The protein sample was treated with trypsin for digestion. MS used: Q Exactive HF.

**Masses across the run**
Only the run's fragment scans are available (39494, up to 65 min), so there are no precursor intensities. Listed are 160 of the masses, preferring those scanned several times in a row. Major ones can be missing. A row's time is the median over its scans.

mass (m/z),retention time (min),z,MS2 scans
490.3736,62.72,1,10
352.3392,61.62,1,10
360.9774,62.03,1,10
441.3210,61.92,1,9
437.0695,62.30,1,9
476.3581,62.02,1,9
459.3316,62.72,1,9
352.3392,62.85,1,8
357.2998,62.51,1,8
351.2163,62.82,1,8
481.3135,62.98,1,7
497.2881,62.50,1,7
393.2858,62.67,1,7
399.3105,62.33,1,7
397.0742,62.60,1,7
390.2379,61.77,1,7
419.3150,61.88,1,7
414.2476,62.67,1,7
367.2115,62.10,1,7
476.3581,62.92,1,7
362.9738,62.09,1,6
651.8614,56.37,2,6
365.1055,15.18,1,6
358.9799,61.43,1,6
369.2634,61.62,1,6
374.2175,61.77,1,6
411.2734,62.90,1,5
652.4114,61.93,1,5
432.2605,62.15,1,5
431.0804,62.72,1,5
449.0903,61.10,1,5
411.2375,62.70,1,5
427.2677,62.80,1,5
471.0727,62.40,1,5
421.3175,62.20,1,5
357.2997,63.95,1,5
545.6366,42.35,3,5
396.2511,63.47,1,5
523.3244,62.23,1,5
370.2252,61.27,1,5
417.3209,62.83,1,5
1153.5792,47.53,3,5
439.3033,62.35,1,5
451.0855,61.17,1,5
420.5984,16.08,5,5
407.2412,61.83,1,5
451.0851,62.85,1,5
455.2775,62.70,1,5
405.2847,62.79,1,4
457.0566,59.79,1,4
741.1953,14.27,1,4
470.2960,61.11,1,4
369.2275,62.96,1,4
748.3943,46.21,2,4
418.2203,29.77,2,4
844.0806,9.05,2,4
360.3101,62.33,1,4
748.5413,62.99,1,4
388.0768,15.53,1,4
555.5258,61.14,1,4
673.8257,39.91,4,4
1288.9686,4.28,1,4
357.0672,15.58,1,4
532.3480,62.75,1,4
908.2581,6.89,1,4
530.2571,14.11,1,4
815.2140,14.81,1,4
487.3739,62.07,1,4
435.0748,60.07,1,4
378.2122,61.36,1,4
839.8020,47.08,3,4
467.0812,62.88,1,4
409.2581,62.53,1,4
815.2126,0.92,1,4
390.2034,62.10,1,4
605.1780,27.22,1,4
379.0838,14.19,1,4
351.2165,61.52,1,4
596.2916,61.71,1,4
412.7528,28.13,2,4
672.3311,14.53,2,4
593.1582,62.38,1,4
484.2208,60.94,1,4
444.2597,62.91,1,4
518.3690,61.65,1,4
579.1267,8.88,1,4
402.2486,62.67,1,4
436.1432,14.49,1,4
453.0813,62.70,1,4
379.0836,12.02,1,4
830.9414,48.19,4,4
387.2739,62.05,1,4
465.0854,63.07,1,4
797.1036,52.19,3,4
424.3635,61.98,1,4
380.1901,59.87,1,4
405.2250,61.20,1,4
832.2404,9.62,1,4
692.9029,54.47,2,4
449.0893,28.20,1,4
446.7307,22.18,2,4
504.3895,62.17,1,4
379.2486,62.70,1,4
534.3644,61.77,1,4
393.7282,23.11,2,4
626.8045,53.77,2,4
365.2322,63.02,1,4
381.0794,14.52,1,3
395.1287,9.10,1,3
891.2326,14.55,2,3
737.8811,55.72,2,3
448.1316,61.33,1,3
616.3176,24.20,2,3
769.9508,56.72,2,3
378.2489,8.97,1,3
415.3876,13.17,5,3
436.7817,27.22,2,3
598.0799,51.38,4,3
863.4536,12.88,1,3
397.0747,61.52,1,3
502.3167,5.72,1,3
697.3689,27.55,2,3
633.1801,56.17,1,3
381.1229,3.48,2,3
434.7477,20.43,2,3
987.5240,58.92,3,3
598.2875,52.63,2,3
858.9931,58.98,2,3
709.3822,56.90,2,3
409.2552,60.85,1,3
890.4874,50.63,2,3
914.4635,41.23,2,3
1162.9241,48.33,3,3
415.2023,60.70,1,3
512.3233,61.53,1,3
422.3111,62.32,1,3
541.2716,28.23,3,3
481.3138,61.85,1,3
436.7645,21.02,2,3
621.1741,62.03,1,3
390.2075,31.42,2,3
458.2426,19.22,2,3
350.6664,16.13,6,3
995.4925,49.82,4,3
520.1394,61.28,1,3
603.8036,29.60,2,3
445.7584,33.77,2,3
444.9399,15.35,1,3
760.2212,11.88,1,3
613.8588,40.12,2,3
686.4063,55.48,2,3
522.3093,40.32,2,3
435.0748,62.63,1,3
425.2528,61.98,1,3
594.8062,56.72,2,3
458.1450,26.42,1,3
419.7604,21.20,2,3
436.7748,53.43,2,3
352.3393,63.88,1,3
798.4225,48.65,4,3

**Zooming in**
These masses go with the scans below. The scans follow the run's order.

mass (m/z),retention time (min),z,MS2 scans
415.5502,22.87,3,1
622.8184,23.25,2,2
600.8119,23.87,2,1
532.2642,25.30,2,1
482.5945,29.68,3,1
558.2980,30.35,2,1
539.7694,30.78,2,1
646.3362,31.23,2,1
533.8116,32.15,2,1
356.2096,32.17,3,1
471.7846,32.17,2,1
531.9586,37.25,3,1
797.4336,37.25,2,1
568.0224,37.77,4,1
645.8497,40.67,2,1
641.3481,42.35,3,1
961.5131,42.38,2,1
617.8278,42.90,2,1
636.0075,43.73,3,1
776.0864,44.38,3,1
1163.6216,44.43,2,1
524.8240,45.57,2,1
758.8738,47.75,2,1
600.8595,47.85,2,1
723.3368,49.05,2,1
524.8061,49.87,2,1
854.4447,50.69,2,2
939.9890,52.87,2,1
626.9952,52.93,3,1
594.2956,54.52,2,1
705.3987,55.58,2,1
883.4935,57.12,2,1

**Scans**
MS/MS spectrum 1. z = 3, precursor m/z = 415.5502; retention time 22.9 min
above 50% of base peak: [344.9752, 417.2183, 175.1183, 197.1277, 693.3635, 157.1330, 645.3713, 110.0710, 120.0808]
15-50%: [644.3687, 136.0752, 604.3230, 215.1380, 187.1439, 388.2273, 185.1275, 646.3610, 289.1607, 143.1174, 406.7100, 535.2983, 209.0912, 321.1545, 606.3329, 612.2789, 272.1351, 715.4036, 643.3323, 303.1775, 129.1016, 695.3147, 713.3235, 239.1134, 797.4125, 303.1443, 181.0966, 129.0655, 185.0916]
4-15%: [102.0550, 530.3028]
Assignment: ELATHSAFVNR - 99%
Fragment annotation: 175.1183 = y1, 693.3635 = y6, 110.0710 = imm H, 120.0808 = imm F, 215.1380 = a2, 388.2273 = y3, 289.1607 = y2, 406.7100 = y7-H2O^2, 535.2983 = y4, 606.3329 = y5, 272.1351 = y2-NH3, 102.0550 = a1

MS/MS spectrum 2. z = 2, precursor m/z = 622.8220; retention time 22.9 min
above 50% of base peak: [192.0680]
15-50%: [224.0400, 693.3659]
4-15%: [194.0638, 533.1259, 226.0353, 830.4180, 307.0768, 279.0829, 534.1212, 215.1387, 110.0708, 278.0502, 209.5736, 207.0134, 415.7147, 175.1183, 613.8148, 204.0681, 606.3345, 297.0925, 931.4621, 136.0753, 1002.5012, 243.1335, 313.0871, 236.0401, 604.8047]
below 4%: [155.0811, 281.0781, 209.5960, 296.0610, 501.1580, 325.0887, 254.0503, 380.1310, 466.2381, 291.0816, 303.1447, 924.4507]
The same neutral mass as scan 1, in a different charge state and at about the same time. Recurring here: that scan's y1, y5 and y6.
Assignment: ELATHSAFVNR - 99%
Fragment annotation: 693.3659 = y6, 830.4180 = y7, 215.1387 = a2, 110.0708 = imm H, 415.7147 = y7^2, 175.1183 = y1, 613.8148 = prec-H2O^2, 606.3345 = y5, 931.4621 = y8, 1002.5012 = y9, 243.1335 = b2, 466.2381 = y8^2

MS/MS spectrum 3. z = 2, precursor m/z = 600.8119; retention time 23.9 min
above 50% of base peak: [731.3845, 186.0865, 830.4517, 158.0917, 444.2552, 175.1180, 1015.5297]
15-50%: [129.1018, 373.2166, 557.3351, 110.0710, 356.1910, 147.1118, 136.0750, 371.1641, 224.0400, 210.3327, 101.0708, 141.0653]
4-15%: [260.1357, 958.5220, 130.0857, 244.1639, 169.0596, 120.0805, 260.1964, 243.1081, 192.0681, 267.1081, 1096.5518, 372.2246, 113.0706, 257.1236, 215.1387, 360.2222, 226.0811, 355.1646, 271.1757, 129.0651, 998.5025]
Assignment: NAGQVC[+71.0371]IAPTR - 90%
Fragment annotation: 731.3845 = y6, 186.0865 = b2, 830.4517 = y7, 158.0917 = a2, 444.2552 = y4, 175.1180 = y1, 1015.5297 = y9, 373.2166 = y3, 557.3351 = y5, 356.1910 = y3-NH3, 371.1641 = b4, 101.0708 = imm Q, 169.0596 = b2-NH3, 243.1081 = b3, 257.1236 = AGQ internal, 226.0811 = b3-NH3, 129.0651 = AG internal, 998.5025 = y9-NH3

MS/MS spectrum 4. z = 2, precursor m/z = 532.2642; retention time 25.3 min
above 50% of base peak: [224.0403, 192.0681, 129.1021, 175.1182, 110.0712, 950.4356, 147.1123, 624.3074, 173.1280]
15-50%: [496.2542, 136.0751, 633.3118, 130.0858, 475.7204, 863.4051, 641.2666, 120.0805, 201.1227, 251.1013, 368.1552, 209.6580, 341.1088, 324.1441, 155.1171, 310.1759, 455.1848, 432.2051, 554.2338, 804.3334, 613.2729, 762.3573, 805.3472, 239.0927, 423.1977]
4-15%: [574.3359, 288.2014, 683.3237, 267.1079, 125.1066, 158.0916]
Assignment: LSTEHWYK - 99%
Fragment annotation: 129.1021 = y1-H2O, 110.0712 = imm H, 950.4356 = y7, 147.1123 = y1, 173.1280 = a2, 496.2542 = y3, 136.0751 = imm Y, 633.3118 = y4, 130.0858 = y1-NH3, 475.7204 = y7^2, 863.4051 = y6, 201.1227 = b2, 368.1552 = TEH internal, 324.1441 = HW internal, 310.1759 = y2, 455.1848 = STEH internal, 432.2051 = y6^2, 554.2338 = TEHW internal, 762.3573 = y5, 423.1977 = y6-H2O^2, 267.1079 = EH internal

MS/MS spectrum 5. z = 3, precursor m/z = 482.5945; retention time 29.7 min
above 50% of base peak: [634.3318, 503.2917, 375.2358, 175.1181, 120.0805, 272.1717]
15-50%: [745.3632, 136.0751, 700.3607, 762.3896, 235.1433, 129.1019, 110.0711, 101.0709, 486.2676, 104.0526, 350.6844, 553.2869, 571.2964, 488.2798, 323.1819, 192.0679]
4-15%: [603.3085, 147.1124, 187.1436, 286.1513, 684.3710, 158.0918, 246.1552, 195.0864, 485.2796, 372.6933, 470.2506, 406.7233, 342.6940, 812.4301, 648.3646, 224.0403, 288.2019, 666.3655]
Assignment: KGHFTLQMQSLR - 99%
Fragment annotation: 634.3318 = y5, 503.2917 = y4, 375.2358 = y3, 175.1181 = y1, 120.0805 = imm F, 745.3632 = y6-NH3, 762.3896 = y6, 110.0711 = imm H, 101.0709 = imm Q, 486.2676 = y4-NH3, 104.0526 = imm M, 553.2869 = b5-H2O, 571.2964 = b5, 323.1819 = b3, 286.1513 = b5^2, 158.0918 = y1-NH3, 195.0864 = GH internal, 485.2796 = y4-H2O, 372.6933 = y6-H2O^2, 470.2506 = b4, 406.7233 = b7^2, 342.6940 = b6^2, 288.2019 = y2, 666.3655 = b6-H2O

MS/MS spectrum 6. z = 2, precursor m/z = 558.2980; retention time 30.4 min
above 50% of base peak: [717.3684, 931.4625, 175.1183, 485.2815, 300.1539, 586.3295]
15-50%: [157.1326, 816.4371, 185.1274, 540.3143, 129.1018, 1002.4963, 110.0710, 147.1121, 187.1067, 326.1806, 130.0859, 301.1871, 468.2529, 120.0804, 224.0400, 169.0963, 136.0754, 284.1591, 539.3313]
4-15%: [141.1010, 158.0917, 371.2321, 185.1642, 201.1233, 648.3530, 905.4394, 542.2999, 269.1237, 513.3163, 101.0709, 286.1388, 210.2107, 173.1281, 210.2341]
Assignment: IADVMTPGGVR - 99%
Fragment annotation: 717.3684 = y7, 931.4625 = y9, 175.1183 = y1, 485.2815 = y5, 300.1539 = b3, 586.3295 = y6, 157.1326 = a2, 816.4371 = y8, 185.1274 = b2, 1002.4963 = y10, 468.2529 = y5-NH3, 158.0917 = y1-NH3, 286.1388 = ADV internal

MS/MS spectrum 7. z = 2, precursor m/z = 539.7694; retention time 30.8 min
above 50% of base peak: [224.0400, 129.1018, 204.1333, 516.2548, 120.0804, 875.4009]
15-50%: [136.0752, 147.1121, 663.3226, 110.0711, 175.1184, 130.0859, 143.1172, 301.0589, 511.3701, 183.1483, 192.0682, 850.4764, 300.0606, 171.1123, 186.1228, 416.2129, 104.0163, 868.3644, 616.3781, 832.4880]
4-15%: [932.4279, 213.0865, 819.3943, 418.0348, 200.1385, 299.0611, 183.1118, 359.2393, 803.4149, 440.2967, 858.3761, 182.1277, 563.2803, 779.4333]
Assignment: RPFDFPDGK - 99%
Fragment annotation: 129.1018 = y1-H2O, 204.1333 = y2, 516.2548 = b4, 120.0804 = imm F, 875.4009 = b7, 147.1121 = y1, 663.3226 = b5, 130.0859 = y1-NH3, 186.1228 = y2-H2O, 416.2129 = y4, 932.4279 = b8, 858.3761 = b7-NH3, 563.2803 = y5

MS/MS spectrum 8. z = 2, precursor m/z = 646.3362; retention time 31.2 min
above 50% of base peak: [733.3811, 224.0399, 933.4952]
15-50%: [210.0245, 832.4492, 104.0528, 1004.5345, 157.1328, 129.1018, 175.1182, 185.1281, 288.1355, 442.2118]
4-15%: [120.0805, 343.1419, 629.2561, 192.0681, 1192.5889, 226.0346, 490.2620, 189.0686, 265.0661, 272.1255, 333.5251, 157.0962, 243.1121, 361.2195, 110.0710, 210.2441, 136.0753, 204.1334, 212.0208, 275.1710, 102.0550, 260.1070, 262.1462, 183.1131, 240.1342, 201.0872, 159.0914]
Assignment: VGMATVSGVEVSR - 99%
Fragment annotation: 733.3811 = y7, 933.4952 = y9, 832.4492 = y8, 104.0528 = imm M, 1004.5345 = y10, 129.1018 = a2, 175.1182 = y1, 288.1355 = b3, 442.2118 = b5-H2O, 1192.5889 = y12, 490.2620 = y4, 189.0686 = GM internal, 157.0962 = b2, 361.2195 = y3, 102.0550 = imm E, 260.1070 = GMA internal, 262.1462 = y2

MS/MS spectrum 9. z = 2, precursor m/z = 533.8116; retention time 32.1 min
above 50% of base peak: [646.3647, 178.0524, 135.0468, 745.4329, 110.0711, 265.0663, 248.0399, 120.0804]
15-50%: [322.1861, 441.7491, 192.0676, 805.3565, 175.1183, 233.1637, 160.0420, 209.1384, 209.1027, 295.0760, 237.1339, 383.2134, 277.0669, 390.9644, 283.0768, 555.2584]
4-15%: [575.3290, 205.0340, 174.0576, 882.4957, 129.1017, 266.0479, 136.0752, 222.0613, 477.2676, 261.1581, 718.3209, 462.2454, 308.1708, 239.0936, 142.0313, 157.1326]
Assignment: IAHVALWTR - 99%
Fragment annotation: 646.3647 = y5, 745.4329 = y6, 110.0711 = imm H, 322.1861 = b3, 441.7491 = y7^2, 175.1183 = y1, 575.3290 = y4, 882.4957 = y7, 477.2676 = y8^2, 462.2454 = y3, 308.1708 = AHV internal, 157.1326 = a2
Probable second peptide in the scan: LFSYGDAHR, charge 2, m/z 533.26; its peaks: 261.1581 = b2, 383.2134 = y3, 555.2584 = y5, 718.3209 = y6, 805.3565 = y7

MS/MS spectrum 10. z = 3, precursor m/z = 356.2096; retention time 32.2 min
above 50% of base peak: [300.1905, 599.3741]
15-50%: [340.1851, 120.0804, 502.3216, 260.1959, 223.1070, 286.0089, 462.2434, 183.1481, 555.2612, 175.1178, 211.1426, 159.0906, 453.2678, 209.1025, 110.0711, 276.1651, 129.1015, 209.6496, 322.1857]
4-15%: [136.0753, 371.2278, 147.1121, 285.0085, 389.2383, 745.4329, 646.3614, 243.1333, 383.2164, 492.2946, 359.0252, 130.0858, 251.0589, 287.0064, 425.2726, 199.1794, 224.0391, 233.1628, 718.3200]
The same neutral mass as scan 9, in a different charge state and at about the same time. The peaks in common include that scan's b3, y1, y3, y5 and y6.
Assignment: IAHVALWTR - 99%
Fragment annotation: 462.2434 = y3, 175.1178 = y1, 159.0906 = imm W, 110.0711 = imm H, 276.1651 = y2, 322.1857 = b3, 745.4329 = y6, 646.3614 = y5, 492.2946 = b5

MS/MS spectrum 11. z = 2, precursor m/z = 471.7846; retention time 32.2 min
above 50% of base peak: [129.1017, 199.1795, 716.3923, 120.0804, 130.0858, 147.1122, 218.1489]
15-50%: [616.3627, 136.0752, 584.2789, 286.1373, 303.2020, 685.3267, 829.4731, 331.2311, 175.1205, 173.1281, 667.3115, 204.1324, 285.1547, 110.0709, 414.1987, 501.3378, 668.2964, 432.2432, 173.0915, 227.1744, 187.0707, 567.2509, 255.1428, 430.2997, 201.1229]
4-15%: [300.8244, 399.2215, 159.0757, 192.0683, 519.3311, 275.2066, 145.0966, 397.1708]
Assignment: ILGNIEVGK - 99%
Fragment annotation: 129.1017 = y1-H2O, 199.1795 = a2, 716.3923 = y7, 130.0858 = y1-NH3, 147.1122 = y1, 286.1373 = EVG internal, 303.2020 = y3, 829.4731 = y8, 204.1324 = y2, 285.1547 = LGN internal, 414.1987 = GNIE internal, 432.2432 = y4, 227.1744 = b2, 399.2215 = IEVG internal

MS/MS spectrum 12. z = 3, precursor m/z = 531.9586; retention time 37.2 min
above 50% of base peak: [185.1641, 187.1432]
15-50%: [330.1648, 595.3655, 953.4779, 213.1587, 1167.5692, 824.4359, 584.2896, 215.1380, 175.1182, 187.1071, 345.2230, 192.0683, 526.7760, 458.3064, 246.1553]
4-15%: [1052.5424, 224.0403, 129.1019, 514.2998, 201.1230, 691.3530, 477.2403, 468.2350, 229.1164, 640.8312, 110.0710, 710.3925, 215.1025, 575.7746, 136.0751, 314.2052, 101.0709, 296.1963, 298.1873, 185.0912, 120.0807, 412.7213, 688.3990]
Assignment: LVTLDVENDHIVAR - 99%
Fragment annotation: 185.1641 = a2, 187.1432 = TL-CO internal, 330.1648 = TLD internal, 595.3655 = y5, 953.4779 = y8, 213.1587 = b2, 1167.5692 = y10, 824.4359 = y7, 584.2896 = y10^2, 215.1380 = TL internal, 175.1182 = y1, 187.1071 = DV-CO internal, 345.2230 = y3, 526.7760 = y9^2, 458.3064 = y4, 246.1553 = y2, 1052.5424 = y9, 201.1230 = VT internal, 691.3530 = y12^2, 477.2403 = y8^2, 468.2350 = y8-H2O^2, 229.1164 = LD internal, 640.8312 = y11^2, 110.0710 = imm H, 710.3925 = y6, 215.1025 = DV internal, 575.7746 = y10-NH3^2, 314.2052 = b3, 296.1963 = b3-H2O, 298.1873 = y5^2, 412.7213 = y7^2

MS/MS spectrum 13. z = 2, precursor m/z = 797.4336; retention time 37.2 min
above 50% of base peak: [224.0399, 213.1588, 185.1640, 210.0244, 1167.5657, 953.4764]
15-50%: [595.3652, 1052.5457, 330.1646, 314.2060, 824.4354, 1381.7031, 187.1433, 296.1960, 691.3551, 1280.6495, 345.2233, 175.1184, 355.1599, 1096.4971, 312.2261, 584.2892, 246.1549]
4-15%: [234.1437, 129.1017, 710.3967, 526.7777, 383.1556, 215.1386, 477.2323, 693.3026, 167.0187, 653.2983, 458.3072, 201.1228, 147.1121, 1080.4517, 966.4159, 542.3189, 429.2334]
The same neutral mass as scan 12, in a different charge state and at about the same time. Shared peaks include that scan's y6, y7, y8, y9, y9^2, y10, y10^2 and y12^2.
Assignment: LVTLDVENDHIVAR - 99%
Fragment annotation: 213.1588 = b2, 185.1640 = a2, 1167.5657 = y10, 953.4764 = y8, 595.3652 = y5, 1052.5457 = y9, 330.1646 = TLD internal, 314.2060 = b3, 824.4354 = y7, 1381.7031 = y12, 187.1433 = TL-CO internal, 296.1960 = b3-H2O, 691.3551 = y12^2, 1280.6495 = y11, 345.2233 = y3, 175.1184 = y1, 584.2892 = y10^2, 246.1549 = y2, 710.3967 = y6, 526.7777 = y9^2, 215.1386 = TL internal, 458.3072 = y4, 201.1228 = VT internal, 542.3189 = b5, 429.2334 = VTLD internal

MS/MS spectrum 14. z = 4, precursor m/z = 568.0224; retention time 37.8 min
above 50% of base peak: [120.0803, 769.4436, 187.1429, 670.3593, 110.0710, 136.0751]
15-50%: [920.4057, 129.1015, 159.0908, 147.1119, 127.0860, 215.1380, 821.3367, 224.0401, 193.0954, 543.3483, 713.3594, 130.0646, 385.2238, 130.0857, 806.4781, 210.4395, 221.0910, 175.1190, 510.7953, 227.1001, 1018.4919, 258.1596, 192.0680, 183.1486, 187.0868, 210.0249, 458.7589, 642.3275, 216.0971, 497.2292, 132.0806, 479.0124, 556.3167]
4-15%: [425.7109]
Assignment: VWTNC[+71.0371]YHLYPAHAAFGGYK - 90%
Fragment annotation: 120.0803 = imm F, 110.0710 = imm H, 136.0751 = imm Y, 129.1015 = y1-H2O, 159.0908 = imm W, 147.1119 = y1, 821.3367 = b6-NH3, 713.3594 = y7, 130.0857 = y1-NH3, 1018.4919 = y10, 258.1596 = a2, 642.3275 = y6, 425.7109 = y8^2

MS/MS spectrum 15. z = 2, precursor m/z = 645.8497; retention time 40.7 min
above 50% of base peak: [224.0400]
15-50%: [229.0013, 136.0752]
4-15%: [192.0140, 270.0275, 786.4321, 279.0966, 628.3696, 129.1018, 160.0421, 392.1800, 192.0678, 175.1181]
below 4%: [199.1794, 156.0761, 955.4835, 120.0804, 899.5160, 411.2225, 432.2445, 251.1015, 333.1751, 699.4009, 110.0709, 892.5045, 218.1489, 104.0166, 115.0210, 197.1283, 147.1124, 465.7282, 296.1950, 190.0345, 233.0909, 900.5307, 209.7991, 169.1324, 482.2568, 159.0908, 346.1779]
Assignment: YDLISAPVVDAK - 99%
Fragment annotation: 136.0752 = imm Y, 786.4321 = y8, 279.0966 = b2, 628.3696 = y6, 129.1018 = y1-H2O, 392.1800 = b3, 899.5160 = y9, 411.2225 = PVVD internal, 432.2445 = y4, 251.1015 = a2, 333.1751 = y3, 699.4009 = y7, 218.1489 = y2, 147.1124 = y1, 296.1950 = PVV internal, 482.2568 = PVVDA internal

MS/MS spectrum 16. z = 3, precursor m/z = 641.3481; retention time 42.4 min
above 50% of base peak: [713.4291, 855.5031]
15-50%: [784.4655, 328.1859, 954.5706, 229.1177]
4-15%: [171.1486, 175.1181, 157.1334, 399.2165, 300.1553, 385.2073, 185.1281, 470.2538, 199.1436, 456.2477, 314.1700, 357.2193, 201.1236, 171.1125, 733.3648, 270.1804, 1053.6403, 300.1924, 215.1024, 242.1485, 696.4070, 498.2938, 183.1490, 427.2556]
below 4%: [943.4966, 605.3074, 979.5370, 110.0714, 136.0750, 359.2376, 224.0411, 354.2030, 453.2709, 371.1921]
Assignment: AIVPVHYAGAPLQMDALR - 90%
Fragment annotation: 175.1181 = y1, 157.1334 = a2, 185.1281 = b2, 456.2477 = y4-H2O, 733.3648 = y6, 300.1924 = b6-H2O^2, 943.4966 = y8, 605.3074 = y5, 979.5370 = b10, 110.0714 = imm H, 136.0750 = imm Y, 359.2376 = y3
Probable second peptide in the scan: LDVVAAPSILQR, charge 2, m/z 641.38; its peaks: 229.1177 = b2, 328.1859 = b3, 427.2556 = b4, 498.2938 = b5, 713.4291 = y6, 784.4655 = y7, 855.5031 = y8, 954.5706 = y9, 1053.6403 = y10

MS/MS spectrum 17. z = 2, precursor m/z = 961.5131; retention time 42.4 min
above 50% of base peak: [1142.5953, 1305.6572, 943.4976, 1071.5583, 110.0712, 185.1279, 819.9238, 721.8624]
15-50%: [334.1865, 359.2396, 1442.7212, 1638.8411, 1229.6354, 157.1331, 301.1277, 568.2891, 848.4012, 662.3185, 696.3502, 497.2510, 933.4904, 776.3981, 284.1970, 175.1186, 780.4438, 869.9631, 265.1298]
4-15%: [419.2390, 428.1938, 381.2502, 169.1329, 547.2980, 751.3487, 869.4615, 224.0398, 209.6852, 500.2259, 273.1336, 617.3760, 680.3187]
Same neutral mass as scan 16, at another charge and at about the same time. Shared peaks include scan 16's b2, y1, y3 and y8.
Assignment: AIVPVHYAGAPLQMDALR - 90%
Fragment annotation: 1142.5953 = y11, 1305.6572 = y12, 943.4976 = y8, 1071.5583 = y10, 110.0712 = imm H, 185.1279 = b2, 819.9238 = y15^2, 721.8624 = y13^2, 334.1865 = PVH internal, 359.2396 = y3, 1442.7212 = y13, 1638.8411 = y15, 157.1331 = a2, 301.1277 = HY internal, 568.2891 = PVHYA internal, 497.2510 = PVHY internal, 284.1970 = b3, 175.1186 = y1, 780.4438 = b7, 869.9631 = y16^2 iso1, 381.2502 = b4, 869.4615 = y16^2, 273.1336 = HY-CO internal, 617.3760 = b6

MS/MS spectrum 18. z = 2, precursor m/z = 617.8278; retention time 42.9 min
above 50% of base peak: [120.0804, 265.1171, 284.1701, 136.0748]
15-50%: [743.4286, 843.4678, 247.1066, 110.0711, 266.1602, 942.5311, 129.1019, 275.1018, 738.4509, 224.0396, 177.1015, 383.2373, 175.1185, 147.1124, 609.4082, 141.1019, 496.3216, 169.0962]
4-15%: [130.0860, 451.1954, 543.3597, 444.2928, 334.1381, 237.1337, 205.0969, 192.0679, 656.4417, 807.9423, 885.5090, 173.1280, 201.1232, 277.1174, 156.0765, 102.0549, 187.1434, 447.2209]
Assignment: EYGFELLVHK - 99%
Fragment annotation: 120.0804 = imm F, 265.1171 = a2, 284.1701 = y2, 136.0748 = imm Y, 110.0711 = imm H, 266.1602 = y2-H2O, 942.5311 = y8, 129.1019 = y1-H2O, 275.1018 = b2-H2O, 738.4509 = y6, 177.1015 = GF-CO internal, 383.2373 = y3, 147.1124 = y1, 609.4082 = y5, 496.3216 = y4, 130.0860 = y1-NH3, 334.1381 = GFE internal, 237.1337 = VH internal, 205.0969 = GF internal, 885.5090 = y7, 277.1174 = FE internal, 102.0549 = a1, 447.2209 = GFEL internal

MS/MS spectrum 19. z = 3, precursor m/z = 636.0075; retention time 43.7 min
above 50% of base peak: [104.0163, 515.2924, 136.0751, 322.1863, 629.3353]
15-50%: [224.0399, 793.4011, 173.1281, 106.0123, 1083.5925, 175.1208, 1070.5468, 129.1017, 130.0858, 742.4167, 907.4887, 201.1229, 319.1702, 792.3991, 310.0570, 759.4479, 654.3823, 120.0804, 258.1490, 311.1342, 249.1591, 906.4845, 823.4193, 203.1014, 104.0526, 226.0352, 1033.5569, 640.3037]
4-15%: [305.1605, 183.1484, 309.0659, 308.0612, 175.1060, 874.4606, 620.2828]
Assignment: TTYTDKLPLMINPVSGR - 99%
Fragment annotation: 515.2924 = y5, 136.0751 = imm Y, 629.3353 = y6, 1083.5925 = y10, 175.1208 = y1, 742.4167 = y7, 319.1702 = y3, 654.3823 = y12-NH3^2, 258.1490 = y5^2, 823.4193 = b7, 203.1014 = b2, 104.0526 = imm M, 1033.5569 = b9, 175.1060 = a2

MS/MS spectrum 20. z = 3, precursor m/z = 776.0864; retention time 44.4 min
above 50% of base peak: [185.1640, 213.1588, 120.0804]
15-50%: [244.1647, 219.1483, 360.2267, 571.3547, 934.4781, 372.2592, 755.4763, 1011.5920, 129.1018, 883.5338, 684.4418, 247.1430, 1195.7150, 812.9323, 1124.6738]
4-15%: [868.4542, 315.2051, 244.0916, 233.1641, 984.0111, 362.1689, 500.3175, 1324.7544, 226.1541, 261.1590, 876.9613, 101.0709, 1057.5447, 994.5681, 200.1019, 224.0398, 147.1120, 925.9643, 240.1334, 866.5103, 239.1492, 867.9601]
Assignment: VLFVDQGNEEALQQALAQKPK - 99%
Fragment annotation: 185.1640 = a2, 213.1588 = b2, 120.0804 = imm F, 244.1647 = y2, 219.1483 = FV-CO internal, 360.2267 = b3, 571.3547 = y5, 934.4781 = y17^2, 372.2592 = y3, 755.4763 = y7, 1011.5920 = y9, 129.1018 = y1-H2O, 883.5338 = y8, 684.4418 = y6, 247.1430 = FV internal, 1195.7150 = y11, 812.9323 = y15^2, 1124.6738 = y10, 868.4542 = y16-NH3^2, 244.0916 = DQ internal, 233.1641 = LF-CO internal, 984.0111 = y18^2, 362.1689 = FVD internal, 500.3175 = y4, 1324.7544 = y12, 226.1541 = y2-H2O, 261.1590 = LF internal, 876.9613 = y16^2, 101.0709 = imm Q, 1057.5447 = y19^2, 994.5681 = y9-NH3, 200.1019 = QA internal, 147.1120 = y1, 925.9643 = y17-NH3^2, 866.5103 = y8-NH3, 867.9601 = y16-H2O^2

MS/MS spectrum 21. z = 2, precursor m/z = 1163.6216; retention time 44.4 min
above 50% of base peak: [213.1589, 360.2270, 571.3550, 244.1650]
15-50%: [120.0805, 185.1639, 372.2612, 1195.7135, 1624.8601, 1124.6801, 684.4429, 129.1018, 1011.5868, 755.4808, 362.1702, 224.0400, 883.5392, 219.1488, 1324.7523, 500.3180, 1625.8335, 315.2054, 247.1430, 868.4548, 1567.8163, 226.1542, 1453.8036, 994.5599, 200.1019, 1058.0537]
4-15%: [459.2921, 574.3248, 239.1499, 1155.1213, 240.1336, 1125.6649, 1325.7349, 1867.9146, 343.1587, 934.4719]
The same neutral mass as scan 20, at another charge and at about the same time. Shared peaks include that scan's y6, y7, y8, y9, y10, y11, y12 and y17^2.
Assignment: VLFVDQGNEEALQQALAQKPK - 99%
Fragment annotation: 213.1589 = b2, 360.2270 = b3, 571.3550 = y5, 244.1650 = y2, 120.0805 = imm F, 185.1639 = a2, 372.2612 = y3, 1195.7135 = y11, 1624.8601 = y15, 1124.6801 = y10, 684.4429 = y6, 129.1018 = y1-H2O, 1011.5868 = y9, 755.4808 = y7, 362.1702 = FVD internal, 883.5392 = y8, 219.1488 = FV-CO internal, 1324.7523 = y12, 500.3180 = y4, 247.1430 = FV internal, 868.4548 = y16-NH3^2, 1567.8163 = y14, 226.1542 = y2-H2O, 1453.8036 = y13, 994.5599 = y9-NH3, 200.1019 = QA internal, 459.2921 = b4, 574.3248 = b5, 1155.1213 = prec-NH3^2, 1867.9146 = y17, 343.1587 = VDQ internal, 934.4719 = y17^2

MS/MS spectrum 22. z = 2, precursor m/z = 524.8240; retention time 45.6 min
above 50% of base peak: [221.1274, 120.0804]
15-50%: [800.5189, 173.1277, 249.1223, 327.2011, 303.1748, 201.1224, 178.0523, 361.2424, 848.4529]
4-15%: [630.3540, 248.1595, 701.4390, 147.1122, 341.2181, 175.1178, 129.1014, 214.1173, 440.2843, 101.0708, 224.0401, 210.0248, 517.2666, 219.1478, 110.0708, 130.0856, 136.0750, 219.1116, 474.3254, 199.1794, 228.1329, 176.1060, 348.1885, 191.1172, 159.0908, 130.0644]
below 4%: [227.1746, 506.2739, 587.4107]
Assignment: TFVNLIITK - 99%
Fragment annotation: 221.1274 = a2, 120.0804 = imm F, 800.5189 = y7, 249.1223 = b2, 327.2011 = VNL internal, 361.2424 = y3, 248.1595 = y2, 147.1122 = y1, 341.2181 = NLI internal, 129.1014 = y1-H2O, 214.1173 = VN internal, 440.2843 = VNLI internal, 130.0856 = y1-NH3, 474.3254 = y4, 199.1794 = LI-CO internal, 228.1329 = NL internal, 348.1885 = b3, 227.1746 = LI internal, 587.4107 = y5

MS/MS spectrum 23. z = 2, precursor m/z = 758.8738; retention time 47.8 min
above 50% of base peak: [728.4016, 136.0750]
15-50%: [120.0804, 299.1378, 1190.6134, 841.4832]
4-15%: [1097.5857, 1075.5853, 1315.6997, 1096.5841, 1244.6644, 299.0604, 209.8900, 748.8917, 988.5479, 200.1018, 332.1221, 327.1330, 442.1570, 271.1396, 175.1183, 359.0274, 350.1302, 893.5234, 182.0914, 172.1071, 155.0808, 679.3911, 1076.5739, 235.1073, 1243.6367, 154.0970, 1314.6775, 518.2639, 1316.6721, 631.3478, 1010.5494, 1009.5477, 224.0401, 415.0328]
Assignment: YYDSFLPLAQSGR - 99%
Fragment annotation: 728.4016 = y7, 136.0750 = imm Y, 120.0804 = imm F, 299.1378 = a2, 1190.6134 = y11, 841.4832 = y8, 1075.5853 = y10, 988.5479 = y9, 200.1018 = AQ internal, 332.1221 = DSF-H2O internal, 327.1330 = b2, 442.1570 = b3, 175.1183 = y1, 350.1302 = DSF internal, 172.1071 = AQ-CO internal, 235.1073 = SF internal, 518.2639 = y5, 631.3478 = y6

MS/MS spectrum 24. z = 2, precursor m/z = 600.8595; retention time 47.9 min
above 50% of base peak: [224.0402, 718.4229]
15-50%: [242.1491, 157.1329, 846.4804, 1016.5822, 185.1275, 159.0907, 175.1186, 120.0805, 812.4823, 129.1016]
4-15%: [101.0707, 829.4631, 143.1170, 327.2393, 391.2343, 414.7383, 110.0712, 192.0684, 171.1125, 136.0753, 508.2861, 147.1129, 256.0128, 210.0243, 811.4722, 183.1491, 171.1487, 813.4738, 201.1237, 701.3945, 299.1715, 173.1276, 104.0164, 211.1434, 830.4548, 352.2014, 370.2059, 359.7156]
Assignment: ALGLQPLGYLR - 99%
Fragment annotation: 718.4229 = y6, 242.1491 = b3, 157.1329 = a2, 846.4804 = y7, 1016.5822 = y9, 185.1275 = b2, 175.1186 = y1, 101.0707 = imm Q, 143.1170 = LG-CO internal, 171.1125 = LG internal, 136.0753 = imm Y, 508.2861 = y4, 183.1491 = PL-CO internal, 701.3945 = y6-NH3, 299.1715 = GLQ internal, 211.1434 = PL internal, 359.7156 = y6^2

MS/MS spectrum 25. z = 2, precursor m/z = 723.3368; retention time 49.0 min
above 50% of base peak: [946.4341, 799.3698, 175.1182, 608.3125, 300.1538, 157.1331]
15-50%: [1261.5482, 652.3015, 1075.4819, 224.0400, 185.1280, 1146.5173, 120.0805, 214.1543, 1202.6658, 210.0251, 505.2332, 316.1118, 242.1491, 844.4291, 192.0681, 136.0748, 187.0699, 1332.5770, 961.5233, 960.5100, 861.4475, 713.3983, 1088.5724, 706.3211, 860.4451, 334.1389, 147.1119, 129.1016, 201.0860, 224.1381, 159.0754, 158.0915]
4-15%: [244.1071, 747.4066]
Assignment: LADAEFFFNTDR - 99%
Fragment annotation: 946.4341 = y7, 799.3698 = y6, 175.1182 = y1, 300.1538 = b3, 157.1331 = a2, 1261.5482 = y10, 652.3015 = y5, 1075.4819 = y8, 185.1280 = b2, 1146.5173 = y9, 120.0805 = imm F, 505.2332 = y4, 316.1118 = DAE internal, 187.0699 = AD internal, 1332.5770 = y11, 201.0860 = AE internal, 159.0754 = AD-CO internal, 158.0915 = y1-NH3

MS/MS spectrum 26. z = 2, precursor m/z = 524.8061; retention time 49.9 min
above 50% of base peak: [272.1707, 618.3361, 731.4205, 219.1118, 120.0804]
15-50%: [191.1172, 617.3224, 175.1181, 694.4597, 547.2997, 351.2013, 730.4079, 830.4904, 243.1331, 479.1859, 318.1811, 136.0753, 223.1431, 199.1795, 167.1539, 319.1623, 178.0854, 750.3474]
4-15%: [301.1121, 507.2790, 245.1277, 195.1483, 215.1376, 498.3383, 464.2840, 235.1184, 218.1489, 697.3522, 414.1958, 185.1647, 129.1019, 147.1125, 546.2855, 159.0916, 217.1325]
Assignment: AFVLAGMLAR - 90%
Fragment annotation: 618.3361 = y6, 731.4205 = y7, 219.1118 = b2, 120.0804 = imm F, 191.1172 = a2, 175.1181 = y1, 547.2997 = y5, 830.4904 = y8, 318.1811 = b3

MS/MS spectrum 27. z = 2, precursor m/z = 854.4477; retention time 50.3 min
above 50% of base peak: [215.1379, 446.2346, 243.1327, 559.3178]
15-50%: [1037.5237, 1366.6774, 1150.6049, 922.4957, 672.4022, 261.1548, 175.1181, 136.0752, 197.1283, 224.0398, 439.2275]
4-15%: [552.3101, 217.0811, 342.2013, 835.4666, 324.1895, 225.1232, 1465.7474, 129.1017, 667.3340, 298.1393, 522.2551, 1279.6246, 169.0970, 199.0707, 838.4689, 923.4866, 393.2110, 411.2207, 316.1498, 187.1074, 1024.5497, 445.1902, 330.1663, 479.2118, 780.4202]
Assignment: EIVSELDSYIIGQNK - 99%
Fragment annotation: 215.1379 = a2, 446.2346 = y4, 243.1327 = b2, 559.3178 = y5, 1037.5237 = y9, 1366.6774 = y12, 1150.6049 = y10, 922.4957 = y8, 672.4022 = y6, 261.1548 = y2, 136.0752 = imm Y, 217.0811 = SE internal, 342.2013 = b3, 835.4666 = y7, 324.1895 = b3-H2O, 225.1232 = b2-H2O, 1465.7474 = y13, 129.1017 = y1-H2O, 298.1393 = VSE-H2O internal, 169.0970 = VS-H2O internal, 199.0707 = SE-H2O internal, 411.2207 = b4-H2O, 316.1498 = VSE internal, 187.1074 = VS internal, 445.1902 = SELD internal, 330.1663 = SEL internal, 479.2118 = LDSY internal

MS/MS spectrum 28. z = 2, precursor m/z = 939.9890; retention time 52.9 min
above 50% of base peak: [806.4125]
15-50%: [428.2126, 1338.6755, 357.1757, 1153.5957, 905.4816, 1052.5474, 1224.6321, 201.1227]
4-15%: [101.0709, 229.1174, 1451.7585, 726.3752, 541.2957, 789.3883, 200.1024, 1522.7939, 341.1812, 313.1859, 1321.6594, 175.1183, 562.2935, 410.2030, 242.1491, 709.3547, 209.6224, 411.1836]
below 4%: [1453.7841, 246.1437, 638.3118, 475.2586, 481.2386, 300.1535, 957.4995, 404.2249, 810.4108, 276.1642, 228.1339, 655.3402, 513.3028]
Assignment: DLQALNATFVPFSAQTR - 99%
Fragment annotation: 806.4125 = y7, 428.2126 = b4, 1338.6755 = y12, 357.1757 = b3, 1153.5957 = y10, 905.4816 = y8, 1052.5474 = y9, 1224.6321 = y11, 201.1227 = a2, 101.0709 = imm Q, 229.1174 = b2, 1451.7585 = y13, 726.3752 = b7, 541.2957 = b5, 789.3883 = y7-NH3, 200.1024 = QA internal, 1522.7939 = y14, 313.1859 = LQA internal, 1321.6594 = y12-NH3, 175.1183 = y1, 562.2935 = y5, 410.2030 = b4-H2O, 242.1491 = LQ internal, 709.3547 = y6, 411.1836 = b4-NH3, 638.3118 = b6-NH3, 475.2586 = y4, 404.2249 = y3, 276.1642 = y2, 228.1339 = LN internal, 655.3402 = b6, 513.3028 = a5

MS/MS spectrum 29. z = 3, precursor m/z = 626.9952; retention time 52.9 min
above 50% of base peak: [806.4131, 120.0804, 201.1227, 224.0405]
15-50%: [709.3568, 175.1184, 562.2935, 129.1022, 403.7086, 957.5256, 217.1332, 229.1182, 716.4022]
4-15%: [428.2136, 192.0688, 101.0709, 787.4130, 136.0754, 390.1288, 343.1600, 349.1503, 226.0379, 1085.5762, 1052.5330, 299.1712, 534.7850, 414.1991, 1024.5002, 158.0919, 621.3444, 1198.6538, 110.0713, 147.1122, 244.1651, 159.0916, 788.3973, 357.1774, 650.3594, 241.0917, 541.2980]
Same neutral mass as scan 28, at another charge and at about the same time. The peaks in common include scan 28's b2, b3, b4, b5, y1, y5, y6 and y7.
Assignment: DLQALNATFVPFSAQTR - 99%
Fragment annotation: 806.4131 = y7, 120.0804 = imm F, 201.1227 = a2, 709.3568 = y6, 175.1184 = y1, 562.2935 = y5, 403.7086 = y7^2, 229.1182 = b2, 428.2136 = b4, 101.0709 = imm Q, 299.1712 = ALN internal, 158.0919 = y1-NH3, 788.3973 = y7-H2O, 357.1774 = b3, 541.2980 = b5

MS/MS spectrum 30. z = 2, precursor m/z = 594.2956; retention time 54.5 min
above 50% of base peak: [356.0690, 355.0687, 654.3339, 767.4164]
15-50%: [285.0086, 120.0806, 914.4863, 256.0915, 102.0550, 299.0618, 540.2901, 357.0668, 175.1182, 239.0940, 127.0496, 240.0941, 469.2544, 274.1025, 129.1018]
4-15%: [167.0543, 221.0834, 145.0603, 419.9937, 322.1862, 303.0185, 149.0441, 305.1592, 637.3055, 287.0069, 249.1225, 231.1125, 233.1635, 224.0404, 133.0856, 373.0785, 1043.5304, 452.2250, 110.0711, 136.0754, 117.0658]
Assignment: GSEFLNAFFR - 99%
Fragment annotation: 654.3339 = y5, 767.4164 = y6, 120.0806 = imm F, 914.4863 = y7, 256.0915 = b3-H2O, 102.0550 = imm E, 540.2901 = y4, 175.1182 = y1, 127.0496 = b2-H2O, 469.2544 = y3, 274.1025 = b3, 145.0603 = b2, 322.1862 = y2, 305.1592 = y2-NH3, 637.3055 = y5-NH3, 1043.5304 = y8, 452.2250 = y3-NH3, 117.0658 = a2

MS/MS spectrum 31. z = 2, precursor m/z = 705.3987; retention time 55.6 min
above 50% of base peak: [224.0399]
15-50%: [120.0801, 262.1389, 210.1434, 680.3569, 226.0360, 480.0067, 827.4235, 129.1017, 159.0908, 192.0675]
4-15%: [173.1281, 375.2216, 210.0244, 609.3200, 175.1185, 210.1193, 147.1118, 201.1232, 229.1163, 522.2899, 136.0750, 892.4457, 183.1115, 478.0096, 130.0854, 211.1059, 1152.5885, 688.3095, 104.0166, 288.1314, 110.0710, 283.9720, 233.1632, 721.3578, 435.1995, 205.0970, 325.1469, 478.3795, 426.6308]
Assignment: LLNNKFASFIDK - 90%
Fragment annotation: 120.0801 = imm F, 262.1389 = y2, 680.3569 = y6, 827.4235 = y7, 129.1017 = y1-H2O, 375.2216 = y3, 609.3200 = y5, 147.1118 = y1, 522.2899 = y4, 130.0854 = y1-NH3

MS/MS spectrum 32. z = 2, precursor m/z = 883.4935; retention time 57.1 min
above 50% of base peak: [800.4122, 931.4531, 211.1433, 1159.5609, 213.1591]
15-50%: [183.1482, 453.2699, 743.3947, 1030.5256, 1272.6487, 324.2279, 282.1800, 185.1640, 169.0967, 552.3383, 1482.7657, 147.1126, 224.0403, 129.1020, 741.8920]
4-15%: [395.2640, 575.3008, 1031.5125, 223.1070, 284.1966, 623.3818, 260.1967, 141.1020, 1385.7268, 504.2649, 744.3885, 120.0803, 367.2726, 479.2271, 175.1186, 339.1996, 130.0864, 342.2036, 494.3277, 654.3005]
Assignment: LVAPLIEVMGPAADELK - 99%
Fragment annotation: 800.4122 = y8, 931.4531 = y9, 211.1433 = PL internal, 1159.5609 = y11, 213.1591 = b2, 183.1482 = PL-CO internal, 453.2699 = PLIE internal, 743.3947 = y7, 1030.5256 = y10, 1272.6487 = y12, 324.2279 = PLI internal, 282.1800 = APL internal, 185.1640 = a2, 169.0967 = AP internal, 552.3383 = PLIEV internal, 1482.7657 = y14, 147.1126 = y1, 129.1020 = y1-H2O, 741.8920 = y14^2, 395.2640 = APLI internal, 575.3008 = y5, 284.1966 = b3, 260.1967 = y2, 141.1020 = AP-CO internal, 1385.7268 = y13, 504.2649 = y4, 130.0864 = y1-NH3, 342.2036 = IEV internal, 494.3277 = b5

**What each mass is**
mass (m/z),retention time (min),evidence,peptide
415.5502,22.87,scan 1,ELATHSAFVNR
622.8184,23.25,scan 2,ELATHSAFVNR
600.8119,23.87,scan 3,NAGQVC[+71.0371]IAPTR
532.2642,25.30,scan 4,LSTEHWYK
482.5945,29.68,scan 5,KGHFTLQMQSLR
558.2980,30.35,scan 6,IADVMTPGGVR
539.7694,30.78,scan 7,RPFDFPDGK
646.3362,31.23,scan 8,VGMATVSGVEVSR
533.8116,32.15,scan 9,IAHVALWTR
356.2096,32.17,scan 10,IAHVALWTR
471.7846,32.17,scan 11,ILGNIEVGK
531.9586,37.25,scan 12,LVTLDVENDHIVAR
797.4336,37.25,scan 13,LVTLDVENDHIVAR
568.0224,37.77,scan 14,VWTNC[+71.0371]YHLYPAHAAFGGYK
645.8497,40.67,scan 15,YDLISAPVVDAK
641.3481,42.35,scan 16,AIVPVHYAGAPLQMDALR
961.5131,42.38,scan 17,AIVPVHYAGAPLQMDALR
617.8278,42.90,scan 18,EYGFELLVHK
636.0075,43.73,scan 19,TTYTDKLPLMINPVSGR
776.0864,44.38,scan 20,VLFVDQGNEEALQQALAQKPK
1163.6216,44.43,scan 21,VLFVDQGNEEALQQALAQKPK
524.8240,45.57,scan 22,TFVNLIITK
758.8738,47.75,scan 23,YYDSFLPLAQSGR
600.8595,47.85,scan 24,ALGLQPLGYLR
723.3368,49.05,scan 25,LADAEFFFNTDR
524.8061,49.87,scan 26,AFVLAGMLAR
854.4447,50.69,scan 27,EIVSELDSYIIGQNK
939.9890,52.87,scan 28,DLQALNATFVPFSAQTR
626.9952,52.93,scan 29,DLQALNATFVPFSAQTR
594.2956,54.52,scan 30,GSEFLNAFFR
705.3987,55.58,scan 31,LLNNKFASFIDK
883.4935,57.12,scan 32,LVAPLIEVMGPAADELK